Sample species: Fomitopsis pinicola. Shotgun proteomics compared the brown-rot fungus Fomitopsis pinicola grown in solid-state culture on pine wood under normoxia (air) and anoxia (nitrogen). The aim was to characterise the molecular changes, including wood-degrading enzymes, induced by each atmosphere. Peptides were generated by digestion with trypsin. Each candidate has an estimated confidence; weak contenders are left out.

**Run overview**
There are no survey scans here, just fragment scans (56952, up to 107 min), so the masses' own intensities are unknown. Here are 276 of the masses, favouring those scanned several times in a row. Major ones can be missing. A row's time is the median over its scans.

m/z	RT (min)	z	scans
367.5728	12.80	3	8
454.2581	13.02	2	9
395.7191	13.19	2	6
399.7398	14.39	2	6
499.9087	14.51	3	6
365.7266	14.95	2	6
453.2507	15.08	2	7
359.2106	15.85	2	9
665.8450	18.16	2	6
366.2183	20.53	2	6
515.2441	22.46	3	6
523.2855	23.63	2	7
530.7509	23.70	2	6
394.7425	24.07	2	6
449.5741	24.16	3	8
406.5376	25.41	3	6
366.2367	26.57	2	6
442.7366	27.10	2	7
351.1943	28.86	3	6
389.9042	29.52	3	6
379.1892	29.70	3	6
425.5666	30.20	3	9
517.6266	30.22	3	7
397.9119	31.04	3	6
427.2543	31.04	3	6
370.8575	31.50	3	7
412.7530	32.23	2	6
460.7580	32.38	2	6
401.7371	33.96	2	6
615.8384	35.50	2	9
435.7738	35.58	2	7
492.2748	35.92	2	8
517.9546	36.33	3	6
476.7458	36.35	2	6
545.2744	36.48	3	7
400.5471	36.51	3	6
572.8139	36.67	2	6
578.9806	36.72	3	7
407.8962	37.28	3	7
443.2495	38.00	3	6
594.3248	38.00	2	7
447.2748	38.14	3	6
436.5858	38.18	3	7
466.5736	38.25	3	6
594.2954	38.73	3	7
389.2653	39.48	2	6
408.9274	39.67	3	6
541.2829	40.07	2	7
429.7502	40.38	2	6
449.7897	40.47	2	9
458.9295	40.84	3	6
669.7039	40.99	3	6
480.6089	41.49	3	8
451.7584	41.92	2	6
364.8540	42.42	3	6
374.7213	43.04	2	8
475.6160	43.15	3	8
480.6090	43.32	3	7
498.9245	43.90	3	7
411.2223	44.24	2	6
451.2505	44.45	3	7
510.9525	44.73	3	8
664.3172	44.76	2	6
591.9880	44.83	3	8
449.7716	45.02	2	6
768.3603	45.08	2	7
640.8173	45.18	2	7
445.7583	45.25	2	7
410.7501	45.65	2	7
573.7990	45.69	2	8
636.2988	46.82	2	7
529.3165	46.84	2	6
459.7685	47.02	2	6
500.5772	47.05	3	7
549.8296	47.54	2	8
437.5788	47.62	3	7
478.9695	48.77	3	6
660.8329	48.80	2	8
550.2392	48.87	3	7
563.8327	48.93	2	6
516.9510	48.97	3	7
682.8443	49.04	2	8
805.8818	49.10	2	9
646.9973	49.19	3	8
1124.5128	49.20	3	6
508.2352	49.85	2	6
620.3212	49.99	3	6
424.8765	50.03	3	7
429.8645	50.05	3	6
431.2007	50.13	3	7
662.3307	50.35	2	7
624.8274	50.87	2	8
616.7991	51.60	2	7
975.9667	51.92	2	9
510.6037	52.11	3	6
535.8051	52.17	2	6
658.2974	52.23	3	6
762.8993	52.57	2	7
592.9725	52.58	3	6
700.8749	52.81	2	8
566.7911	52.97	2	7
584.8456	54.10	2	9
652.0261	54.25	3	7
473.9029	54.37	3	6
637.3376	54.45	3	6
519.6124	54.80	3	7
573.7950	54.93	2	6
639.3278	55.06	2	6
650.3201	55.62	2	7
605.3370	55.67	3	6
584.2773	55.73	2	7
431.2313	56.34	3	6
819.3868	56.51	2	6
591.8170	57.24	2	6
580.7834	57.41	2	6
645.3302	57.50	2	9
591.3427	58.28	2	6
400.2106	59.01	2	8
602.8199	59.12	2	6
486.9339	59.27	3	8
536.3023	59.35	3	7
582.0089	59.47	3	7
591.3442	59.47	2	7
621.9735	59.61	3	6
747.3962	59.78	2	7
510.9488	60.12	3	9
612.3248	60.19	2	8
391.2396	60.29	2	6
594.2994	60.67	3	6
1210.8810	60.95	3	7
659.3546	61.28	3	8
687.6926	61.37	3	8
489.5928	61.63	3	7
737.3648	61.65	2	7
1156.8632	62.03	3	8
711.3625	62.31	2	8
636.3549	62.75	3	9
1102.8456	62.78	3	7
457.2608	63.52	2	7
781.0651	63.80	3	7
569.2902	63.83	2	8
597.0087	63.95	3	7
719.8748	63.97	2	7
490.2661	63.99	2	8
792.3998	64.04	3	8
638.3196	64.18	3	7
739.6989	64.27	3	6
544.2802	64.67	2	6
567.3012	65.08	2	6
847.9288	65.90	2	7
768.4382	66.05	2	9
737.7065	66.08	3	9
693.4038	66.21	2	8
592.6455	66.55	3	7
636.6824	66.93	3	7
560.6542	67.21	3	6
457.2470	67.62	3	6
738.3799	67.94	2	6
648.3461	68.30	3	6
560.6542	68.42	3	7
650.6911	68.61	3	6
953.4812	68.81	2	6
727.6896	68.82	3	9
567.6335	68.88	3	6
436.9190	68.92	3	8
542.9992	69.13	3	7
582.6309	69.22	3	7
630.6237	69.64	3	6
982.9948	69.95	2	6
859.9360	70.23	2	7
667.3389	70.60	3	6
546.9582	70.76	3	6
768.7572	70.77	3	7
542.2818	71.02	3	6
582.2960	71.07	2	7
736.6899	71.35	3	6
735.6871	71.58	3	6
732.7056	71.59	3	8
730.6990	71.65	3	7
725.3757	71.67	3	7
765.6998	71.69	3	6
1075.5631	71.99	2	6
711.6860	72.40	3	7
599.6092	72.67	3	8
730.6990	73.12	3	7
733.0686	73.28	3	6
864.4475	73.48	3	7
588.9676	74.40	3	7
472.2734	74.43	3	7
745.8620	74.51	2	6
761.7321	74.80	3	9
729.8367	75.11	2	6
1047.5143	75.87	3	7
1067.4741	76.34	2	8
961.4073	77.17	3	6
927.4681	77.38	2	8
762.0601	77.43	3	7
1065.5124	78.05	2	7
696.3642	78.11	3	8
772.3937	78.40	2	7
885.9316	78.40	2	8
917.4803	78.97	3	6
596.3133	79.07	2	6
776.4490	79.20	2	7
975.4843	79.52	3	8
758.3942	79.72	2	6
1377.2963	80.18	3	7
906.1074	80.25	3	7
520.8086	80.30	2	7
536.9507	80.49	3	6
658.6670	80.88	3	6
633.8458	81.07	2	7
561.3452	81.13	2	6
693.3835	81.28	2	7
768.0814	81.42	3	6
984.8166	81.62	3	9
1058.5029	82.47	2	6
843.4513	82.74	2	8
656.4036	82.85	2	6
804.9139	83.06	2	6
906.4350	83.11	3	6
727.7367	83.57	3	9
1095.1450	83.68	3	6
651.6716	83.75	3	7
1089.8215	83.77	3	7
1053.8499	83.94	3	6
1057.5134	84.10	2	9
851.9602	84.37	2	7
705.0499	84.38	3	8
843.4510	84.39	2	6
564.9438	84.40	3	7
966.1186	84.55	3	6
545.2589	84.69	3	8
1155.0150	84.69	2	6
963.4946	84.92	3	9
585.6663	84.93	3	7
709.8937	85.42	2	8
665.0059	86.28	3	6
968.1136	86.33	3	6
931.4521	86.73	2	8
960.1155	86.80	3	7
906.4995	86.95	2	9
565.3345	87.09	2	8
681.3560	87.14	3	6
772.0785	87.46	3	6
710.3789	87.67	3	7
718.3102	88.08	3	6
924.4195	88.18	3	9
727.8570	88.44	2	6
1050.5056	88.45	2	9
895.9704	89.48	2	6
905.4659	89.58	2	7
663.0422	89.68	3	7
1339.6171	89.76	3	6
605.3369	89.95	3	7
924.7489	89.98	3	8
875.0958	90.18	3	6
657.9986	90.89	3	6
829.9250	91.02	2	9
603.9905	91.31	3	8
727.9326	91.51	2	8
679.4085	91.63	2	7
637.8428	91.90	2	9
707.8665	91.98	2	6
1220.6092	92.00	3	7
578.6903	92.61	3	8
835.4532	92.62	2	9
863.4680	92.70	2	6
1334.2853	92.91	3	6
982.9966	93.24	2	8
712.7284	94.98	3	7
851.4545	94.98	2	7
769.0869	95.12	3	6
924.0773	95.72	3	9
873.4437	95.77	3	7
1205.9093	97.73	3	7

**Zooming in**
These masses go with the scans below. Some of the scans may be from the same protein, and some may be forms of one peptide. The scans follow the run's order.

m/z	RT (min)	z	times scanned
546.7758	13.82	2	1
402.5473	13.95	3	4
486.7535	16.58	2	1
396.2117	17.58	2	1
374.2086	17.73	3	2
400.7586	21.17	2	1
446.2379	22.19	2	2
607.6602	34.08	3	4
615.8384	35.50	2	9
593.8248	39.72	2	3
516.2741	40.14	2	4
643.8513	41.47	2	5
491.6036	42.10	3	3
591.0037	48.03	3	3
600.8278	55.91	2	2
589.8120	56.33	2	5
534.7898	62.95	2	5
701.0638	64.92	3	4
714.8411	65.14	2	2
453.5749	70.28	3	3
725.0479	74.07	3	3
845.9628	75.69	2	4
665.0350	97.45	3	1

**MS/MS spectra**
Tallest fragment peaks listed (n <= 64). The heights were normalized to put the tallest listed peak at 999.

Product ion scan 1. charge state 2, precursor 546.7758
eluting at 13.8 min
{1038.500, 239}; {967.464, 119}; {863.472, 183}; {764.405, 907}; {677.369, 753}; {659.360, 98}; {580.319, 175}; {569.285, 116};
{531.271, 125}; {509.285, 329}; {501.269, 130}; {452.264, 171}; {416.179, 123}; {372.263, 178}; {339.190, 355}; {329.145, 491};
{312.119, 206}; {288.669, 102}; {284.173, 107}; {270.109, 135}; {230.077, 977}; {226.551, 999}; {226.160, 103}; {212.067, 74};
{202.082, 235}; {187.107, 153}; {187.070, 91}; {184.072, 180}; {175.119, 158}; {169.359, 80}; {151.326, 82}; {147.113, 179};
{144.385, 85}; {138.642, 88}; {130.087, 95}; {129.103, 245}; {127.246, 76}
Interpreted peaks:
  147.113 y1
  284.173 y2
  452.264 y4
  509.285 y5
  580.319 y6
  677.369 y7
  339.190 y7(2+)
  764.405 y8
  863.472 y9
  230.077 b2
  329.145 b3
  416.179 b4
  129.103 y1-H2O
  130.087 y1-NH3
  212.067 b2-H2O
  312.119 b3-NH3
  202.082 a2
  187.107 internal VS
  531.271 internal PAGPAH
Sequences that fit: {"NDVSPAGPAHK": "confident"}
From: Voltage-dependent ion-selective channel (FOMPIDRAFT_1024988, S8DWK0, Fomitopsis schrenkii)

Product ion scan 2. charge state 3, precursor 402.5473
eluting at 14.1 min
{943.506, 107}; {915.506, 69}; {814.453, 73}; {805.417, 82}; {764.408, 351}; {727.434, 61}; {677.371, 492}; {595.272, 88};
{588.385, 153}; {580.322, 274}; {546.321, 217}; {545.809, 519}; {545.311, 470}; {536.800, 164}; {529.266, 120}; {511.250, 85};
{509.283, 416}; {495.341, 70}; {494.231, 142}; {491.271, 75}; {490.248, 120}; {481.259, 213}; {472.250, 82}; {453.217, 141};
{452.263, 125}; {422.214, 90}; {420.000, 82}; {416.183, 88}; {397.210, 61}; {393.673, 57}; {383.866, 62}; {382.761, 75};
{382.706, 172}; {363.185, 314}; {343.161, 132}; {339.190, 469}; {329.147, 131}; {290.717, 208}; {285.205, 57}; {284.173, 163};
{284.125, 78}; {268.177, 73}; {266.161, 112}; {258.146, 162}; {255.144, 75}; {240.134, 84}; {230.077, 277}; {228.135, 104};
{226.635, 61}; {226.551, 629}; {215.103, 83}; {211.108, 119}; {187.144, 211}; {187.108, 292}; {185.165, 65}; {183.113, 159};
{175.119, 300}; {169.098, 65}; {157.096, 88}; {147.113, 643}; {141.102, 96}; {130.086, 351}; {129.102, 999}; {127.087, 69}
Against scan 1, the neutral mass is about 113.08 Da heavier. The peaks in common include scan 1's y1, y2, y4, y5, y6, y7, y7(2+) and y8. Shifted by that mass: that scan's b2 to 343.161 (b3 here), b4 to 529.266 (b5 here).
Interpreted peaks:
  147.113 y1
  284.173 y2
  452.263 y4
  226.635 y4(2+)
  509.283 y5
  255.144 y5(2+)
  580.322 y6
  677.371 y7
  339.190 y7(2+)
  764.408 y8
  382.706 y8(2+)
  228.135 b2
  343.161 b3
  529.266 b5
  129.102 y1-H2O
  130.086 y1-NH3
  266.161 y2-H2O
  211.108 b2-NH3
  511.250 b5-H2O
  329.147 internal NDV
Sequences that fit: {"LNDVSPAGPAHK": "confident"}
From: Voltage-dependent ion-selective channel (FOMPIDRAFT_1024988, S8DWK0, Fomitopsis schrenkii)

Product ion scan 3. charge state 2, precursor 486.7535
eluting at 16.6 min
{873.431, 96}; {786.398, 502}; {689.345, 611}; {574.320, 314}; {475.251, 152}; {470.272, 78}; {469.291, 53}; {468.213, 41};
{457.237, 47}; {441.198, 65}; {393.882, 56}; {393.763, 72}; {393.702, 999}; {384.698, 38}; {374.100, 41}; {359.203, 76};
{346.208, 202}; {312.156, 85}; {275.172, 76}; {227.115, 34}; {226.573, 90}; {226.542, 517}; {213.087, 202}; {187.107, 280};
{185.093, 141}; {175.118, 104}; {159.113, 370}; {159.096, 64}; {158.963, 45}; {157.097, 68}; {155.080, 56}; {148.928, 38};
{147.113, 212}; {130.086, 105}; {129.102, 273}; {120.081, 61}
Interpreted peaks:
  147.113 y1
  275.172 y3
  346.208 y4
  475.251 y5
  574.320 y6
  689.345 y7
  786.398 y8
  393.702 y8(2+)
  873.431 y9
  187.107 b2
  129.102 y1-H2O
  130.086 y1-NH3
  457.237 y5-H2O
  384.698 y8-H2O(2+)
  159.113 a2
  157.097 internal SP-CO
  185.093 internal SP
  213.087 internal PD
  312.156 internal PDV
  441.198 internal PDVE
Sequences that fit: {"VSPDVEAGAK": "confident"}
From: Voltage-dependent ion-selective channel (FOMPIDRAFT_1024988, S8DWK0, Fomitopsis schrenkii)

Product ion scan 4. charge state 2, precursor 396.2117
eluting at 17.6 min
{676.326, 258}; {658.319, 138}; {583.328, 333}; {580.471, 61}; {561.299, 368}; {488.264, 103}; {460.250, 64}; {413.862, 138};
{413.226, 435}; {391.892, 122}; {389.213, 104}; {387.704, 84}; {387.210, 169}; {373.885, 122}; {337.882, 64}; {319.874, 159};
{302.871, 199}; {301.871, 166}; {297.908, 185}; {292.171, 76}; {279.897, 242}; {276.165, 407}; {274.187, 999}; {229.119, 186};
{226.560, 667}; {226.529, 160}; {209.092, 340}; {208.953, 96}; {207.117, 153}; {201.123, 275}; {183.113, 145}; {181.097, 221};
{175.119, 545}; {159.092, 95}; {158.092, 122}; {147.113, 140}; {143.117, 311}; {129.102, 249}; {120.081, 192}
Interpreted peaks:
  175.119 y1
  276.165 y2
  413.226 y3
  583.328 y5
  292.171 y5(2+)
  209.092 b2
  158.092 y1-NH3
  181.097 a2
  387.210 prec-H2O(2+)
  387.704 prec-NH3(2+)
Sequences that fit: {"[-17.0265]-QPGLHTR": "probable"}
From: Voltage-dependent ion-selective channel (FOMPIDRAFT_1024988, S8DWK0, Fomitopsis schrenkii)

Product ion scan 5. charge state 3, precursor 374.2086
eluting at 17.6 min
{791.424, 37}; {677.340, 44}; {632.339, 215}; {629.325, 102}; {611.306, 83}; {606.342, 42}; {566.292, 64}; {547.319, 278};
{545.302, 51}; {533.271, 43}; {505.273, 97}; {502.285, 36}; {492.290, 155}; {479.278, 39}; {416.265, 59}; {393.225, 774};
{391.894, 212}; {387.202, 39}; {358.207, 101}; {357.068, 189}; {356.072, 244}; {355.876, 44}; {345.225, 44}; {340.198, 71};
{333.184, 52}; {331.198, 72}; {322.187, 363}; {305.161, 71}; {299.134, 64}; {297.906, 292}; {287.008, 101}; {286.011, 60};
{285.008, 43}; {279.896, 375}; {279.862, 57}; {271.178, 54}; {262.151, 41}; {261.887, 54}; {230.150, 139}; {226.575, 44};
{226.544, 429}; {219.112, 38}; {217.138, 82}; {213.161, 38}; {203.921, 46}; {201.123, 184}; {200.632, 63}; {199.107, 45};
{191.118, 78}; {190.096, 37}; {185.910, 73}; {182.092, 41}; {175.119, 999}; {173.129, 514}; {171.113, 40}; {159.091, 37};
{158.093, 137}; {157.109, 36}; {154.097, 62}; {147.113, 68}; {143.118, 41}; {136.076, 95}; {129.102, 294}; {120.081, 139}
Interpreted peaks:
  175.119 y1
  322.187 y2
  393.225 y3
  492.290 y4
  606.342 y5
  230.150 b2
  331.198 b3
  629.325 b6
  157.109 y1-H2O
  158.093 y1-NH3
  305.161 y2-NH3
  387.202 y7-NH3(2+)
  299.134 internal PSN
  120.081 imm. F
Sequences that fit: {"TKTPSNVAFR": "confident"}
From: Voltage-dependent ion-selective channel (FOMPIDRAFT_1024988, S8DWK0, Fomitopsis schrenkii)

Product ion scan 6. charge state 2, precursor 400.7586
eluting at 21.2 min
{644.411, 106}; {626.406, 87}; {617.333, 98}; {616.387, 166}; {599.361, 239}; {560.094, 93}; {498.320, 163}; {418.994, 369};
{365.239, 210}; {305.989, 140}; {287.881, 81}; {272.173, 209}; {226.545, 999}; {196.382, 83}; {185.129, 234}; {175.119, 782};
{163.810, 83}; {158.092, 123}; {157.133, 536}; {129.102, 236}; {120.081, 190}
Interpreted peaks: no ion series assigned
Sequences that fit: unassigned

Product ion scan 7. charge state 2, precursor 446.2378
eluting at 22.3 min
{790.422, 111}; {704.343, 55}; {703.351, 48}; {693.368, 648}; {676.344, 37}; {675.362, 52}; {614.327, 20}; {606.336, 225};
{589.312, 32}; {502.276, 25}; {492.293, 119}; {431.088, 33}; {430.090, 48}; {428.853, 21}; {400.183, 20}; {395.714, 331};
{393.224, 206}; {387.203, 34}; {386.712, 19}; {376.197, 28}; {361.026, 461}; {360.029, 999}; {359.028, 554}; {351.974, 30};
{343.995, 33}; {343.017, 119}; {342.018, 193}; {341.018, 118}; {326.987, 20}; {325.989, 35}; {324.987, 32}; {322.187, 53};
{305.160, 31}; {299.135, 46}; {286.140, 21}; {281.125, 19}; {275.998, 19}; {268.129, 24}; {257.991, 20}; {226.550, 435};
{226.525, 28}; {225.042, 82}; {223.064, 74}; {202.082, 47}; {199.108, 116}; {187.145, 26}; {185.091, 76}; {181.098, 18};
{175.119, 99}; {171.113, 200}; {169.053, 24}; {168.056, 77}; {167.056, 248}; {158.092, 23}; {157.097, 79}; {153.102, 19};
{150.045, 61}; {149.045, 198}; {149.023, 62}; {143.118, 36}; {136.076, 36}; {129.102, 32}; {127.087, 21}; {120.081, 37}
Against scan 5, this peptide measures about 229.14 Da lighter. The peaks in common include that scan's y1, y2, y3, y4 and y5. Moved by the same mass: scan 5's b6 to 400.183 (b4 here).
Interpreted peaks:
  175.119 y1
  322.187 y2
  393.224 y3
  492.293 y4
  606.336 y5
  693.368 y6
  790.422 y7
  395.714 y7(2+)
  199.108 b2
  286.140 b3
  400.183 b4
  158.092 y1-NH3
  305.160 y2-NH3
  376.197 y3-NH3
  589.312 y5-NH3
  675.362 y6-H2O
  676.344 y6-NH3
  386.712 y7-H2O(2+)
  387.203 y7-NH3(2+)
  181.098 b2-H2O
  268.129 b3-H2O
  171.113 a2
  281.125 internal PSN-H2O
  299.135 internal PSN
  120.081 imm. F
Sequences that fit: {"TPSNVAFR": "confident"}
From: Voltage-dependent ion-selective channel (FOMPIDRAFT_1024988, S8DWK0, Fomitopsis schrenkii)

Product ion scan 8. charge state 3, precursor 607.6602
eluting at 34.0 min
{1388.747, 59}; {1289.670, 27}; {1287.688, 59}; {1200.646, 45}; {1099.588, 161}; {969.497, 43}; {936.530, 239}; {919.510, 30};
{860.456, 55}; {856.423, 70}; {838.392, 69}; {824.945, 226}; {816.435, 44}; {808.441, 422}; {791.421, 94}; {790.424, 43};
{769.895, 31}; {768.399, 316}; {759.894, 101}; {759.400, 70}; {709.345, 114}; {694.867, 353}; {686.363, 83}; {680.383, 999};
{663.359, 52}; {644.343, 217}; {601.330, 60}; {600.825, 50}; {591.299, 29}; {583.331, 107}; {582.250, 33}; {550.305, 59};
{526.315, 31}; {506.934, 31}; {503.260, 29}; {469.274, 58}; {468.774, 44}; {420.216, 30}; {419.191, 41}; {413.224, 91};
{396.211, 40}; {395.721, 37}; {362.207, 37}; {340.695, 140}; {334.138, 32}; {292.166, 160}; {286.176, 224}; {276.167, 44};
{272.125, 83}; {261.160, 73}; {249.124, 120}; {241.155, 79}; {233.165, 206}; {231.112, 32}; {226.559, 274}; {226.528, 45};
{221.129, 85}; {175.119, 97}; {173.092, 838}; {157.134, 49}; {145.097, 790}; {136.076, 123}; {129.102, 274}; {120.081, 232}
Compared with scan 4, the neutral mass is about 1029.55 Da heavier. The peaks in common include that scan's y1, y2, y3, y5 and y5(2+).
Interpreted peaks:
  175.119 y1
  276.167 y2
  413.224 y3
  526.315 y4
  583.331 y5
  292.166 y5(2+)
  680.383 y6
  340.695 y6(2+)
  808.441 y7
  936.530 y8
  468.774 y8(2+)
  1099.588 y9
  550.305 y9(2+)
  1200.646 y10
  600.825 y10(2+)
  1287.688 y11
  644.343 y11(2+)
  1388.747 y12
  694.867 y12(2+)
  768.399 y13(2+)
  824.945 y14(2+)
  860.456 y15(2+)
  173.092 b2
  286.176 b3
  663.359 y6-NH3
  790.424 y7-H2O
  791.421 y7-NH3
  395.721 y7-H2O(2+)
  396.211 y7-NH3(2+)
  919.510 y8-NH3
  686.363 y12-NH3(2+)
  759.400 y13-H2O(2+)
  759.894 y13-NH3(2+)
  816.435 y14-NH3(2+)
  145.097 a2
  221.129 internal FT-CO
  231.112 internal FT-H2O
  233.165 internal LF-CO
  249.124 internal FT
  261.160 internal LF
  362.207 internal LFT
  120.081 imm. F
  136.076 imm. Y
  601.330 y10(2+)+i
Sequences that fit: {"TALFTSTYKQPGLHTR": "confident"}
From: Voltage-dependent ion-selective channel (FOMPIDRAFT_1024988, S8DWK0, Fomitopsis schrenkii)

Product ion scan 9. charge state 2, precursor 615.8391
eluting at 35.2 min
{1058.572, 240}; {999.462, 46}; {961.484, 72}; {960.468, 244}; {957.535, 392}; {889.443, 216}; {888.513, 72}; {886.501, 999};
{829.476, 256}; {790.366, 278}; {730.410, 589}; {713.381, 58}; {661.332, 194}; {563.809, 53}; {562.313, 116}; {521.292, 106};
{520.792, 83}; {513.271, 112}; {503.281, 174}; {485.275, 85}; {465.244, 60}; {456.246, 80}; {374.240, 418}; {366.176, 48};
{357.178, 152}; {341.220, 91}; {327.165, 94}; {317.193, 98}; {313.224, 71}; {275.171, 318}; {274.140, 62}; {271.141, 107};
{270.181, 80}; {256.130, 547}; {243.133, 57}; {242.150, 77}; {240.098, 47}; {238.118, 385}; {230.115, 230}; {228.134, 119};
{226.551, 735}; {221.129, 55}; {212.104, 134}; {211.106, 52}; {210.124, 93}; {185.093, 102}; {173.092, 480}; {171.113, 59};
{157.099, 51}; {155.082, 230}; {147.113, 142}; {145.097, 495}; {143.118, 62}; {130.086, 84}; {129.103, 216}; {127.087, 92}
Interpreted peaks:
  147.113 y1
  275.171 y3
  374.240 y4
  503.281 y5
  730.410 y7
  829.476 y8
  886.501 y9
  957.535 y10
  173.092 b2
  274.140 b3
  129.103 y1-H2O
  130.086 y1-NH3
  485.275 y5-H2O
  713.381 y7-NH3
  520.792 y11-H2O(2+)
  155.082 b2-H2O
  256.130 b3-H2O
  327.165 b4-H2O
  145.097 a2
  157.099 internal GV
  212.104 internal TAG-H2O
  228.134 internal NL
  230.115 internal TAG
  243.133 internal LE
  271.141 internal GVN
  357.178 internal NLE
  456.246 internal VNLE
  521.292 y11-H2O(2+)+i
Sequences that fit: {"ATTAGVNLEVGAK": "confident"}
From: Voltage-dependent ion-selective channel (FOMPIDRAFT_1024988, S8DWK0, Fomitopsis schrenkii)

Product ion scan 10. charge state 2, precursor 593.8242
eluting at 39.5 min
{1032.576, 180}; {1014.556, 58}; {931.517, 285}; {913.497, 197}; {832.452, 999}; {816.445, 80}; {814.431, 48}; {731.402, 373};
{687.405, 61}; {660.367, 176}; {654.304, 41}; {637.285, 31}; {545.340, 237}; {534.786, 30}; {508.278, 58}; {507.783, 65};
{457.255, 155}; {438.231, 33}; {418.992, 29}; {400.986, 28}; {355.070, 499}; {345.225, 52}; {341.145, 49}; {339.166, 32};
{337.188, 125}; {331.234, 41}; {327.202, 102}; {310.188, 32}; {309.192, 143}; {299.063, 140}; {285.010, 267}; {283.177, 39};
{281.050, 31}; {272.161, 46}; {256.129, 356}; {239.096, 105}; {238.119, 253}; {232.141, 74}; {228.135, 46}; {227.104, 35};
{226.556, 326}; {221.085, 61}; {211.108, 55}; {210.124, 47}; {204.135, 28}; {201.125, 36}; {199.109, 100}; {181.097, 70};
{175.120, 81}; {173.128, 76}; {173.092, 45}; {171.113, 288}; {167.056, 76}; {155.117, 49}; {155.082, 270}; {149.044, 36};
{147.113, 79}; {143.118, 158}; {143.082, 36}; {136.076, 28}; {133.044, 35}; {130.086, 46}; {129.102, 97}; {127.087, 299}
Interpreted peaks:
  175.120 y1
  232.141 y2
  345.225 y3
  545.340 y5
  660.367 y6
  731.402 y7
  832.452 y8
  931.517 y9
  1032.576 y10
  155.082 b2
  256.129 b3
  457.255 y9-H2O(2+)
  1014.556 y10-H2O
  507.783 y10-H2O(2+)
  508.278 y10-NH3(2+)
  238.119 b3-H2O
  337.188 b4-H2O
  438.231 b5-H2O
  127.087 a2
  228.135 a3
  173.092 internal TA
  173.128 internal TV-CO
  181.097 internal PT-H2O
  199.109 internal PT
  201.125 internal TV
Sequences that fit: {"GPTVTADTVIGR": "confident"}
From: Voltage-dependent ion-selective channel (FOMPIDRAFT_1024988, S8DWK0, Fomitopsis schrenkii)
Another precursor seems to contribute: VATPENIEAIK, charge 2, m/z 592.83; its peaks: y1 147.113, b2 171.113, b3 272.161, y3 331.234, y6 687.405, y7 816.445, y8 913.497

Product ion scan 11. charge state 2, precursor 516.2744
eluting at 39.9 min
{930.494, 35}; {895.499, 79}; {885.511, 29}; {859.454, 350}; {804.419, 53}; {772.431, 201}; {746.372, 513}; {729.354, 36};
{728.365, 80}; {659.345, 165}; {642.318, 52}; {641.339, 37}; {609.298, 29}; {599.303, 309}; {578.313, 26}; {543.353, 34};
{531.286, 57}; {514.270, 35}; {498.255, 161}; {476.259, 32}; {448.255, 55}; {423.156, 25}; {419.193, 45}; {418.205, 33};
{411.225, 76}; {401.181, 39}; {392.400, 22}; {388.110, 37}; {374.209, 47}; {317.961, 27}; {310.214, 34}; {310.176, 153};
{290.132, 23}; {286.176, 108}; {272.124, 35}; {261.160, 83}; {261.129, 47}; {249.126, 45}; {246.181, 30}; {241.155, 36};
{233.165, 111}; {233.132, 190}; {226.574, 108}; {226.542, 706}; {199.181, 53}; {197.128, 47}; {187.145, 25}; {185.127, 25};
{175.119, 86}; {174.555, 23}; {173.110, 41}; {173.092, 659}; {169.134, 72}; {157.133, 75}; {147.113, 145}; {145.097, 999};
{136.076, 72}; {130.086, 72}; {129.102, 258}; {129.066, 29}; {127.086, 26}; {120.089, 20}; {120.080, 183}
Compared with scan 8, the neutral mass is about 789.42 Da lighter. Recurring here: that scan's b2 and b3. Moved by the same mass: that scan's y10 to 411.225 (y3 here), y11 to 498.255 (y4 here).
Interpreted peaks:
  147.113 y1
  310.176 y2
  411.225 y3
  498.255 y4
  599.303 y5
  746.372 y6
  859.454 y7
  930.494 y8
  173.092 b2
  286.176 b3
  129.102 y1-H2O
  130.086 y1-NH3
  728.365 y6-H2O
  145.097 a2
  157.133 internal AL-CO
  185.127 internal AL
  233.165 internal LF-CO
  261.160 internal LF
  120.080 imm. F
  136.076 imm. Y
Sequences that fit: {"TALFTSTYK": "confident"}
From: Voltage-dependent ion-selective channel (FOMPIDRAFT_1024988, S8DWK0, Fomitopsis schrenkii)
Another precursor seems to contribute: M[+15.9949]LLQLNER, charge 2, m/z 516.78; its peaks: y1 175.119, b2 261.129, b3 374.209, y3 418.205, y4 531.286, y5 659.345, y6 772.431, y7 885.511

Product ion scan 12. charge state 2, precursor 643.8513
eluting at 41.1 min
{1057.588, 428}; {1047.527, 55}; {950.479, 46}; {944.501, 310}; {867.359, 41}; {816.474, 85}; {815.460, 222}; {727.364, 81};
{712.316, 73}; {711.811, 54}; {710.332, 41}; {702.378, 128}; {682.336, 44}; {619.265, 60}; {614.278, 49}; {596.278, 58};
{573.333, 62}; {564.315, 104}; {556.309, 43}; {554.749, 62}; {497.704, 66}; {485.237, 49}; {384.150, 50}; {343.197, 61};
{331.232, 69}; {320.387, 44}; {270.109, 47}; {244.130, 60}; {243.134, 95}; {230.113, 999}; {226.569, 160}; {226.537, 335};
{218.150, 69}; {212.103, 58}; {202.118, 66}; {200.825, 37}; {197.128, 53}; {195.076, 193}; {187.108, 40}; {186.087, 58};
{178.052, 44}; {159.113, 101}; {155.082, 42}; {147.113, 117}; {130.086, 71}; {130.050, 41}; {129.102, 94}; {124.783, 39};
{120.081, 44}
Interpreted peaks:
  147.113 y1
  218.150 y2
  331.232 y3
  573.333 y5
  702.378 y6
  815.460 y7
  944.501 y8
  1057.588 y9
  230.113 b2
  343.197 b3
  129.102 y1-H2O
  130.086 y1-NH3
  556.309 y5-NH3
  212.103 b2-H2O
  202.118 a2
  243.134 internal IE
  485.237 internal LENQ
Sequences that fit: {"TQIELENQIAK": "confident"}
From: Voltage-dependent ion-selective channel (FOMPIDRAFT_1024988, S8DWK0, Fomitopsis schrenkii)

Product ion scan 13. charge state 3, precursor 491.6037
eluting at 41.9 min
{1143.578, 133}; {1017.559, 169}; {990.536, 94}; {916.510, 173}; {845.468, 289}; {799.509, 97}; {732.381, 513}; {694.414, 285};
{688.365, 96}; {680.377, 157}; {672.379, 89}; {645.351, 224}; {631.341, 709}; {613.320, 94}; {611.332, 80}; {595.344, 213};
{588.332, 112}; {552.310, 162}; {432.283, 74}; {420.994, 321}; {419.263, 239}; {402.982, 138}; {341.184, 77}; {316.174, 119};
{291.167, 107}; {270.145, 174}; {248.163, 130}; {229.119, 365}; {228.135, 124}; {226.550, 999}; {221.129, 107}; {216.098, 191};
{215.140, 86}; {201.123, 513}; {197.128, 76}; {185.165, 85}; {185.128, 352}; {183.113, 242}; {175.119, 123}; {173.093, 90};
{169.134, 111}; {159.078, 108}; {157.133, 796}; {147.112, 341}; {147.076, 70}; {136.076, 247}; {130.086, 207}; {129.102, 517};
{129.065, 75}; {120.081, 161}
Interpreted peaks:
  147.112 y1
  291.167 y3
  419.263 y4
  631.341 y6
  316.174 y6(2+)
  732.381 y7
  845.468 y8
  916.510 y9
  1017.559 y10
  229.119 b2
  129.102 y1-H2O
  130.086 y1-NH3
  611.332 b12-H2O(2+)
  201.123 a2
  341.184 internal PDK
Sequences that fit: {"LDLNTALTPDKGSK": "confident"}
From: Voltage-dependent ion-selective channel (FOMPIDRAFT_1024988, S8DWK0, Fomitopsis schrenkii)

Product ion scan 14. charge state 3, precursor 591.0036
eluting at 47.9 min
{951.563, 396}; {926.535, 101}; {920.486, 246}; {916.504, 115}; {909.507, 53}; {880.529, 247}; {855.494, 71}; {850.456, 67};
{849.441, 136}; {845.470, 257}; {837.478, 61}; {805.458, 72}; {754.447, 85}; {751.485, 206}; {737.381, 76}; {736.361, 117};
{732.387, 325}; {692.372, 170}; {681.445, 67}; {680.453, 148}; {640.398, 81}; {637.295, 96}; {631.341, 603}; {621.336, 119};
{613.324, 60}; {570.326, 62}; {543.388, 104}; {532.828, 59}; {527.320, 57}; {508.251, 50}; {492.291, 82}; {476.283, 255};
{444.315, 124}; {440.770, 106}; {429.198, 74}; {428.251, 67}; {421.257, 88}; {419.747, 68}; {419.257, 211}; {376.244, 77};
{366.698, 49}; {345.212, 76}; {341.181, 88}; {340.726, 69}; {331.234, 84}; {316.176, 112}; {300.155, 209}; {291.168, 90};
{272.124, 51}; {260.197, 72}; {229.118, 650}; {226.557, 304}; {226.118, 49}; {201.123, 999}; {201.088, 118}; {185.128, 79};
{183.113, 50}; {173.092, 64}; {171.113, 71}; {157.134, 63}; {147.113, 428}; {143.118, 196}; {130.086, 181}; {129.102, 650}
Compared with scan 13, this peptide measures about 298.20 Da heavier. Shared peaks include that scan's y1, y3, y4, y6, y6(2+), y7, y8 and y9. Moved by the same mass: that scan's b2 to 527.320 (b5 here).
Interpreted peaks:
  147.113 y1
  291.168 y3
  419.257 y4
  631.341 y6
  316.176 y6(2+)
  732.387 y7
  366.698 y7(2+)
  845.470 y8
  916.504 y9
  171.113 b2
  527.320 b5
  640.398 b6
  754.447 b7
  855.494 b8
  428.251 b8(2+)
  926.535 b9
  129.102 y1-H2O
  130.086 y1-NH3
  613.324 y6-H2O
  837.478 b8-H2O
  909.507 b9-NH3
  143.118 a2
  341.181 internal PDK
Sequences that fit: {"GLKLDLNTALTPDKGSK": "confident"}
From: Voltage-dependent ion-selective channel (FOMPIDRAFT_1024988, S8DWK0, Fomitopsis schrenkii)
Another precursor seems to contribute: DLAEAHVLAIK, charge 2, m/z 590.34; its peaks: b2 229.118, y2 260.197, b3 300.155, y3 331.234, b4 429.198, y4 444.315, y5 543.388, b6 637.295, b7 736.361, y7 751.485, b8 849.441, y8 880.529, b9 920.486, y9 951.563

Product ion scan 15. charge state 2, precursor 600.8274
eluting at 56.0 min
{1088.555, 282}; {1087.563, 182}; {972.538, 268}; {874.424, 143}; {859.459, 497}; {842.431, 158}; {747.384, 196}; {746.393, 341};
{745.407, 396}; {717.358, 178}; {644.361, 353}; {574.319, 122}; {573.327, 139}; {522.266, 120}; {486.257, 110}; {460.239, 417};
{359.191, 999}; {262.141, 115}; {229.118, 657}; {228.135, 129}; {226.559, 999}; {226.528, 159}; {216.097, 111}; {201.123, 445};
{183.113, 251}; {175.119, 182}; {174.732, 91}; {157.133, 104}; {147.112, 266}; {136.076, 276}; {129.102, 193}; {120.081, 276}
Compared with scan 13, the neutral mass is about 272.15 Da lighter. Shared peaks include scan 13's b2 and y1. Moved by the same mass: scan 13's y6 to 359.191 (y3 here), y7 to 460.239 (y4 here), y8 to 573.327 (y5 here), y9 to 644.361 (y6 here), y10 to 745.407 (y7 here).
Interpreted peaks:
  147.112 y1
  262.141 y2
  359.191 y3
  460.239 y4
  573.327 y5
  644.361 y6
  745.407 y7
  859.459 y8
  972.538 y9
  1087.563 y10
  229.118 b2
  129.102 y1-H2O
  842.431 y8-NH3
  201.123 a2
  216.097 internal NT
  228.135 internal LN
Sequences that fit: {"LDLNTALTPDK": "confident"}
From: Voltage-dependent ion-selective channel (FOMPIDRAFT_1024988, S8DWK0, Fomitopsis schrenkii)

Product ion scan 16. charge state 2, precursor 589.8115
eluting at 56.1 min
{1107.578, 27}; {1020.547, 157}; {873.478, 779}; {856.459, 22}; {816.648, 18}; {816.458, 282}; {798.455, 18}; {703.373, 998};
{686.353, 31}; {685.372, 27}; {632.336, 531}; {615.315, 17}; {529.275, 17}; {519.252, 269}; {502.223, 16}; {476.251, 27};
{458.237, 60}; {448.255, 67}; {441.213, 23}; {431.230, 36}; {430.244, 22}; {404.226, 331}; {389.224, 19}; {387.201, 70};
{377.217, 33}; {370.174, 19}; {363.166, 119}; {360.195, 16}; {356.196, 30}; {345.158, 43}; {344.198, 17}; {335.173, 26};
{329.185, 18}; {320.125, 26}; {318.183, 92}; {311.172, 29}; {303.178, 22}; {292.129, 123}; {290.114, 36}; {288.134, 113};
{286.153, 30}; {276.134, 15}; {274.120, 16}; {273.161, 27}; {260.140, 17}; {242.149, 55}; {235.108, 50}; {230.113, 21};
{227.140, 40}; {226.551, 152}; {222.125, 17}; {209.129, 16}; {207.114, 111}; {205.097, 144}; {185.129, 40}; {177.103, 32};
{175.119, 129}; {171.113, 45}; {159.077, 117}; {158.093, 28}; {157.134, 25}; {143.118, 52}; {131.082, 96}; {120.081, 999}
Interpreted peaks:
  175.119 y1
  303.178 y2
  404.226 y3
  519.252 y4
  632.336 y5
  703.373 y6
  816.458 y7
  873.478 y8
  1020.547 y9
  1107.578 y10
  159.077 b2
  363.166 b4
  476.251 b5
  158.093 y1-NH3
  286.153 y2-NH3
  387.201 y3-NH3
  502.223 y4-NH3
  615.315 y5-NH3
  686.353 y6-NH3
  798.455 y7-H2O
  856.459 y8-NH3
  288.134 b3-H2O
  345.158 b4-H2O
  458.237 b5-H2O
  529.275 b6-H2O
  131.082 a2
  335.173 a4
  448.255 a5
  143.118 internal GL-CO
  157.134 internal LA-CO
  171.113 internal GL
  177.103 internal FG-CO
  185.129 internal LA
  205.097 internal FG
  207.114 internal SF-CO
  230.113 internal TQ
  235.108 internal SF
  242.149 internal GLA
  274.120 internal SFG-H2O
  292.129 internal SFG
  318.183 internal FGL
  120.081 imm. F
Sequences that fit: {"ASFGLALDTQR": "confident"}
From: Voltage-dependent ion-selective channel (FOMPIDRAFT_1024988, S8DWK0, Fomitopsis schrenkii)

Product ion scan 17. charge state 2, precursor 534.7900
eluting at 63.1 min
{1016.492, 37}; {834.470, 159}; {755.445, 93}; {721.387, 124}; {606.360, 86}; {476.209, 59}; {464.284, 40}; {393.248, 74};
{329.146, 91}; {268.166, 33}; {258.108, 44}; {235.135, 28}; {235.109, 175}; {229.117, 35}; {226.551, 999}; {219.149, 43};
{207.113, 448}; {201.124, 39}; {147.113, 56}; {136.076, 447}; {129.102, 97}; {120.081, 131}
Interpreted peaks:
  147.113 y1
  393.248 y3
  464.284 y4
  268.166 y5(2+)
  606.360 y6
  721.387 y7
  834.470 y8
  235.109 b2
  129.102 y1-H2O
  207.113 a2
  201.124 internal LD-CO
  229.117 internal LD
  258.108 internal DAA
  329.146 internal DAAA
  120.081 imm. F
  136.076 imm. Y
Sequences that fit: {"AYLDAAAFVK": "confident"}
From: Voltage-dependent ion-selective channel (FOMPIDRAFT_1024988, S8DWK0, Fomitopsis schrenkii)

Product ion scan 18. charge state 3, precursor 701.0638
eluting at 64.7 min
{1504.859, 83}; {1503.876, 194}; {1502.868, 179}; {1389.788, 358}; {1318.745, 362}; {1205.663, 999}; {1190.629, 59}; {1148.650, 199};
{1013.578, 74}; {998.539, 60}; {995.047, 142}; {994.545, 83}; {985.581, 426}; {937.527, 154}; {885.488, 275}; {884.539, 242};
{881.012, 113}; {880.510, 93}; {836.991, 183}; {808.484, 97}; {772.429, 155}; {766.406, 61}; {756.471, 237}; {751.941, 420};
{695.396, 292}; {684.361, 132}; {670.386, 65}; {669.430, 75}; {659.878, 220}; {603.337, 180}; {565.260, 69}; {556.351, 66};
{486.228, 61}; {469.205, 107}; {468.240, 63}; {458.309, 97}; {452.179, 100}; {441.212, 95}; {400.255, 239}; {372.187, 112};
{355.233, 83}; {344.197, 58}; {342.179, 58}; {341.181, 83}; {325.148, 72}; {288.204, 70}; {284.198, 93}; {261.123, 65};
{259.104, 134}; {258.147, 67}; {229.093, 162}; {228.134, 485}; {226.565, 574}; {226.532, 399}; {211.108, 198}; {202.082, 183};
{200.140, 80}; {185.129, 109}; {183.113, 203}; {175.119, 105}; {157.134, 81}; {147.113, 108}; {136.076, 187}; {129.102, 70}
Interpreted peaks:
  147.113 y1
  400.255 y4
  556.351 y5
  756.471 y7
  884.539 y8
  985.581 y9
  1148.650 y10
  1205.663 y11
  603.337 y11(2+)
  1318.745 y12
  659.878 y12(2+)
  1389.788 y13
  695.396 y13(2+)
  1502.868 y14
  751.941 y14(2+)
  808.484 y15(2+)
  836.991 y16(2+)
  880.510 y17(2+)
  937.527 y18(2+)
  994.545 y19(2+)
  228.134 b2
  342.179 b3
  486.228 b5
  129.102 y1-H2O
  211.108 b2-NH3
  325.148 b3-NH3
  469.205 b5-NH3
  766.406 b8-NH3
  200.140 a2
  157.134 internal LA-CO
  185.129 internal LA
  202.082 internal NS
  229.093 internal NN
  258.147 internal SGI
  259.104 internal NSG
  284.198 internal GIL
  355.233 internal GILA
  372.187 internal NSGI
  136.076 imm. Y
  881.012 y17(2+)+i
  995.047 y19(2+)+i
  1503.876 y14+i
Sequences that fit: {"INNSGILALGYTQSLRPGVK": "confident"}
From: Voltage-dependent ion-selective channel (FOMPIDRAFT_1024988, S8DWK0, Fomitopsis schrenkii)

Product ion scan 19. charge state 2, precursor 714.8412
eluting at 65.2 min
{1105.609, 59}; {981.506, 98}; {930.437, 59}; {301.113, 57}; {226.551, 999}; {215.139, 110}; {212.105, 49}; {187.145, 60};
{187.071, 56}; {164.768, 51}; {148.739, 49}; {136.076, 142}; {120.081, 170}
Interpreted peaks:
  981.506 y8
  187.071 b2
  301.113 b3
  120.081 imm. F
Sequences that fit: {"DANFNTFETTIR": "probable"}
From: alpha-1,2-Mannosidase (FOMPIDRAFT_158032, S8DN03, Fomitopsis schrenkii)

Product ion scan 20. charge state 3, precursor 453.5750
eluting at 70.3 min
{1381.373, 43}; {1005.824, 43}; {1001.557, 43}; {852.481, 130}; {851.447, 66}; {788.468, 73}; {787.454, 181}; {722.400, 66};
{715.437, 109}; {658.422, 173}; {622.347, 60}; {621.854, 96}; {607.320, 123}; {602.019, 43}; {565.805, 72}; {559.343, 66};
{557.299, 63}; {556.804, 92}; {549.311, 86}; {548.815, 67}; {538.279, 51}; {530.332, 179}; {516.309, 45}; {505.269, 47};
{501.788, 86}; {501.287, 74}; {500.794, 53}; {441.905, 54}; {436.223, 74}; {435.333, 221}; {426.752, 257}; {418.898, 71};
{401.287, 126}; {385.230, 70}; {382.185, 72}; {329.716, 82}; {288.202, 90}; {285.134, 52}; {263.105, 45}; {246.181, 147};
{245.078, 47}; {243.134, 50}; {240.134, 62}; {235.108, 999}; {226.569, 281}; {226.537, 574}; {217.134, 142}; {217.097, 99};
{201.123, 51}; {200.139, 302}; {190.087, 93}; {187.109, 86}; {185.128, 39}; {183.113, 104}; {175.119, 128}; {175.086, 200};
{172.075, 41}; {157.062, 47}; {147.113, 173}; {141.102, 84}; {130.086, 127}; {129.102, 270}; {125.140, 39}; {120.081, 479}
Interpreted peaks:
  147.113 y1
  246.181 y2
  559.343 y5
  658.422 y6
  329.716 y6(2+)
  715.437 y7
  852.481 y8
  426.752 y8(2+)
  548.815 y10(2+)
  622.347 y11(2+)
  263.105 b2
  129.102 y1-H2O
  130.086 y1-NH3
  235.108 a2
  538.279 internal PFHGV
  120.081 imm. F
Sequences that fit: {"DFPFHGVALEVK": "confident"}
From: Voltage-dependent ion-selective channel (FOMPIDRAFT_1024988, S8DWK0, Fomitopsis schrenkii)

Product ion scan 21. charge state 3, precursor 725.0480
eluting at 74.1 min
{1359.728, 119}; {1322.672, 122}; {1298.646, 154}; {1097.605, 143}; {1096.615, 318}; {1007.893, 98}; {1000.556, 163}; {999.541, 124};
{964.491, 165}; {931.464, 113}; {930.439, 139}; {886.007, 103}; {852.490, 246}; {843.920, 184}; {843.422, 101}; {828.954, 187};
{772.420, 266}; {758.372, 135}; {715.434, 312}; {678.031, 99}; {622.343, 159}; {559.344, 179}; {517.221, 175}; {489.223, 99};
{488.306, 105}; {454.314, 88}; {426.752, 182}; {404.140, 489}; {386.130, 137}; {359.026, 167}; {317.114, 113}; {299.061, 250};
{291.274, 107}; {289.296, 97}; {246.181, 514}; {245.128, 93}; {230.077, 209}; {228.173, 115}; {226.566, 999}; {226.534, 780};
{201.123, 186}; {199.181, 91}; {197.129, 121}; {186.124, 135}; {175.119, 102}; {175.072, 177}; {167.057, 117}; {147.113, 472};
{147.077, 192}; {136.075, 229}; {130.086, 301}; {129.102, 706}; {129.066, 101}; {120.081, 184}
Relative to scan 20, this peptide measures about 814.42 Da heavier. Recurring here: scan 20's y1, y2, y5, y7, y8, y8(2+) and y11(2+).
Interpreted peaks:
  147.113 y1
  246.181 y2
  488.306 y4
  559.344 y5
  715.434 y7
  852.490 y8
  426.752 y8(2+)
  1096.615 y10
  622.343 y11(2+)
  772.420 y14(2+)
  828.954 y15(2+)
  175.072 b2
  404.140 b4
  517.221 b5
  930.439 b9
  758.372 b14(2+)
  843.422 b16(2+)
  964.491 b18(2+)
  129.102 y1-H2O
  130.086 y1-NH3
  228.173 y2-H2O
  386.130 b4-H2O
  147.077 a2
  186.124 internal GK
  230.077 internal ND
  245.128 internal FP
  120.081 imm. F
  843.920 b16(2+)+i
Sequences that fit: {"SSNDLLGKDFPFHGVALEVK": "confident"}
From: Voltage-dependent ion-selective channel (FOMPIDRAFT_1024988, S8DWK0, Fomitopsis schrenkii)

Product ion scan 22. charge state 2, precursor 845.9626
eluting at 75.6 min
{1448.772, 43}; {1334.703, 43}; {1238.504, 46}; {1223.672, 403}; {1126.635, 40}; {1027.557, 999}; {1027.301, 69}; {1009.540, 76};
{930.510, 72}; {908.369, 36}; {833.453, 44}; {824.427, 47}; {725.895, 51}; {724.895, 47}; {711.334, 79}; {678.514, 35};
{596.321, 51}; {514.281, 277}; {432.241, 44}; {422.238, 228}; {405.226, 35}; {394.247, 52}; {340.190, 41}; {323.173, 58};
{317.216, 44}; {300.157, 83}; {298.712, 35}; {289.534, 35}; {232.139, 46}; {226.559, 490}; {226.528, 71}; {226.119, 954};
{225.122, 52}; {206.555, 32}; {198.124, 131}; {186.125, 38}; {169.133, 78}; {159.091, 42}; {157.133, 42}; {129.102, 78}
Interpreted peaks:
  317.216 y3
  432.241 y4
  833.453 y7
  930.510 y8
  1027.557 y9
  514.281 y9(2+)
  1126.635 y10
  1223.672 y11
  1448.772 y13
  724.895 y13(2+)
  340.190 b3
  129.102 y1-H2O
  186.125 y2-H2O
  1009.540 y9-H2O
  1334.703 y12-NH3
  225.122 b2-H2O
  198.124 internal PQ-CO
  226.119 internal PQ
  323.173 internal PQP
  422.238 internal PQPV
  596.321 internal PPSWK
  159.091 imm. W
Sequences that fit: {"[+42.0106]-SLPQPVPPSWKDLGK": "confident"}
From: Voltage-dependent ion-selective channel (FOMPIDRAFT_1024988, S8DWK0, Fomitopsis schrenkii)

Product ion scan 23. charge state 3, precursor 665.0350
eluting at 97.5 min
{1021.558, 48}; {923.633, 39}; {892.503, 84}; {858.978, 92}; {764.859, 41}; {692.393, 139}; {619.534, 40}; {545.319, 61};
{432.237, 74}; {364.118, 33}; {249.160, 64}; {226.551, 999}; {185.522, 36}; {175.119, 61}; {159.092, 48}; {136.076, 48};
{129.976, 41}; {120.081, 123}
Interpreted peaks:
  175.119 y1
  432.237 y3
  545.319 y4
  692.393 y5
  892.503 y7
  1021.558 y8
  858.978 y14(2+)
  249.160 a2
  120.081 imm. F
  136.076 imm. Y
  159.092 imm. W
Sequences that fit: {"YILRPETVESLFIAWR": "probable"}
From: alpha-1,2-Mannosidase (FOMPIDRAFT_158032, S8DN03, Fomitopsis schrenkii)

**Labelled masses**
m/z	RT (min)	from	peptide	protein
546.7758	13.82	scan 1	NDVSPAGPAHK	Voltage-dependent ion-selective channel (S8DWK0)
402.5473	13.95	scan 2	LNDVSPAGPAHK	Voltage-dependent ion-selective channel (S8DWK0)
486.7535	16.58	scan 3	VSPDVEAGAK	Voltage-dependent ion-selective channel (S8DWK0)
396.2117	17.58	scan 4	[-17.0265]-QPGLHTR	Voltage-dependent ion-selective channel (S8DWK0)
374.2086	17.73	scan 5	TKTPSNVAFR	Voltage-dependent ion-selective channel (S8DWK0)
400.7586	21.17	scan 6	unknown	-
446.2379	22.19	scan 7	TPSNVAFR	Voltage-dependent ion-selective channel (S8DWK0)
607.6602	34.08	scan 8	TALFTSTYKQPGLHTR	Voltage-dependent ion-selective channel (S8DWK0)
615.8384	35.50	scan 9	ATTAGVNLEVGAK	Voltage-dependent ion-selective channel (S8DWK0)
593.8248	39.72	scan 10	GPTVTADTVIGR	Voltage-dependent ion-selective channel (S8DWK0)
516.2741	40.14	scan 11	TALFTSTYK	Voltage-dependent ion-selective channel (S8DWK0)
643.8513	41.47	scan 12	TQIELENQIAK	Voltage-dependent ion-selective channel (S8DWK0)
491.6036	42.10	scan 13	LDLNTALTPDKGSK	Voltage-dependent ion-selective channel (S8DWK0)
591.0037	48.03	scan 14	GLKLDLNTALTPDKGSK	Voltage-dependent ion-selective channel (S8DWK0)
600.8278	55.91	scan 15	LDLNTALTPDK	Voltage-dependent ion-selective channel (S8DWK0)
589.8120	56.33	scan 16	ASFGLALDTQR	Voltage-dependent ion-selective channel (S8DWK0)
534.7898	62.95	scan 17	AYLDAAAFVK	Voltage-dependent ion-selective channel (S8DWK0)
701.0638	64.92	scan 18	INNSGILALGYTQSLRPGVK	Voltage-dependent ion-selective channel (S8DWK0)
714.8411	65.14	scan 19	DANFNTFETTIR	alpha-1,2-Mannosidase (S8DN03)
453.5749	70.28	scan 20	DFPFHGVALEVK	Voltage-dependent ion-selective channel (S8DWK0)
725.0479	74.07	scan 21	SSNDLLGKDFPFHGVALEVK	Voltage-dependent ion-selective channel (S8DWK0)
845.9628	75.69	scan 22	[+42.0106]-SLPQPVPPSWKDLGK	Voltage-dependent ion-selective channel (S8DWK0)
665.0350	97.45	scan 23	YILRPETVESLFIAWR	alpha-1,2-Mannosidase (S8DN03)

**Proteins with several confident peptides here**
- Scans 1, 2, 3, 4, 5, 7, 8, 9, 10, 11, 12, 13, 14, 15, 16, 17, 18, 20, 21 and 22: 20 peptides of Voltage-dependent ion-selective channel (FOMPIDRAFT_1024988, S8DWK0, Fomitopsis schrenkii). These scans cover residues 2-46, 87-130, 138-149, 202-211, 218-240 and 243-285 of its 294 residues.
- Scans 19 and 23: 2 peptides of alpha-1,2-Mannosidase (FOMPIDRAFT_158032, S8DN03, Fomitopsis schrenkii). These scans cover residues 132-143 and 439-454 of its 548 residues.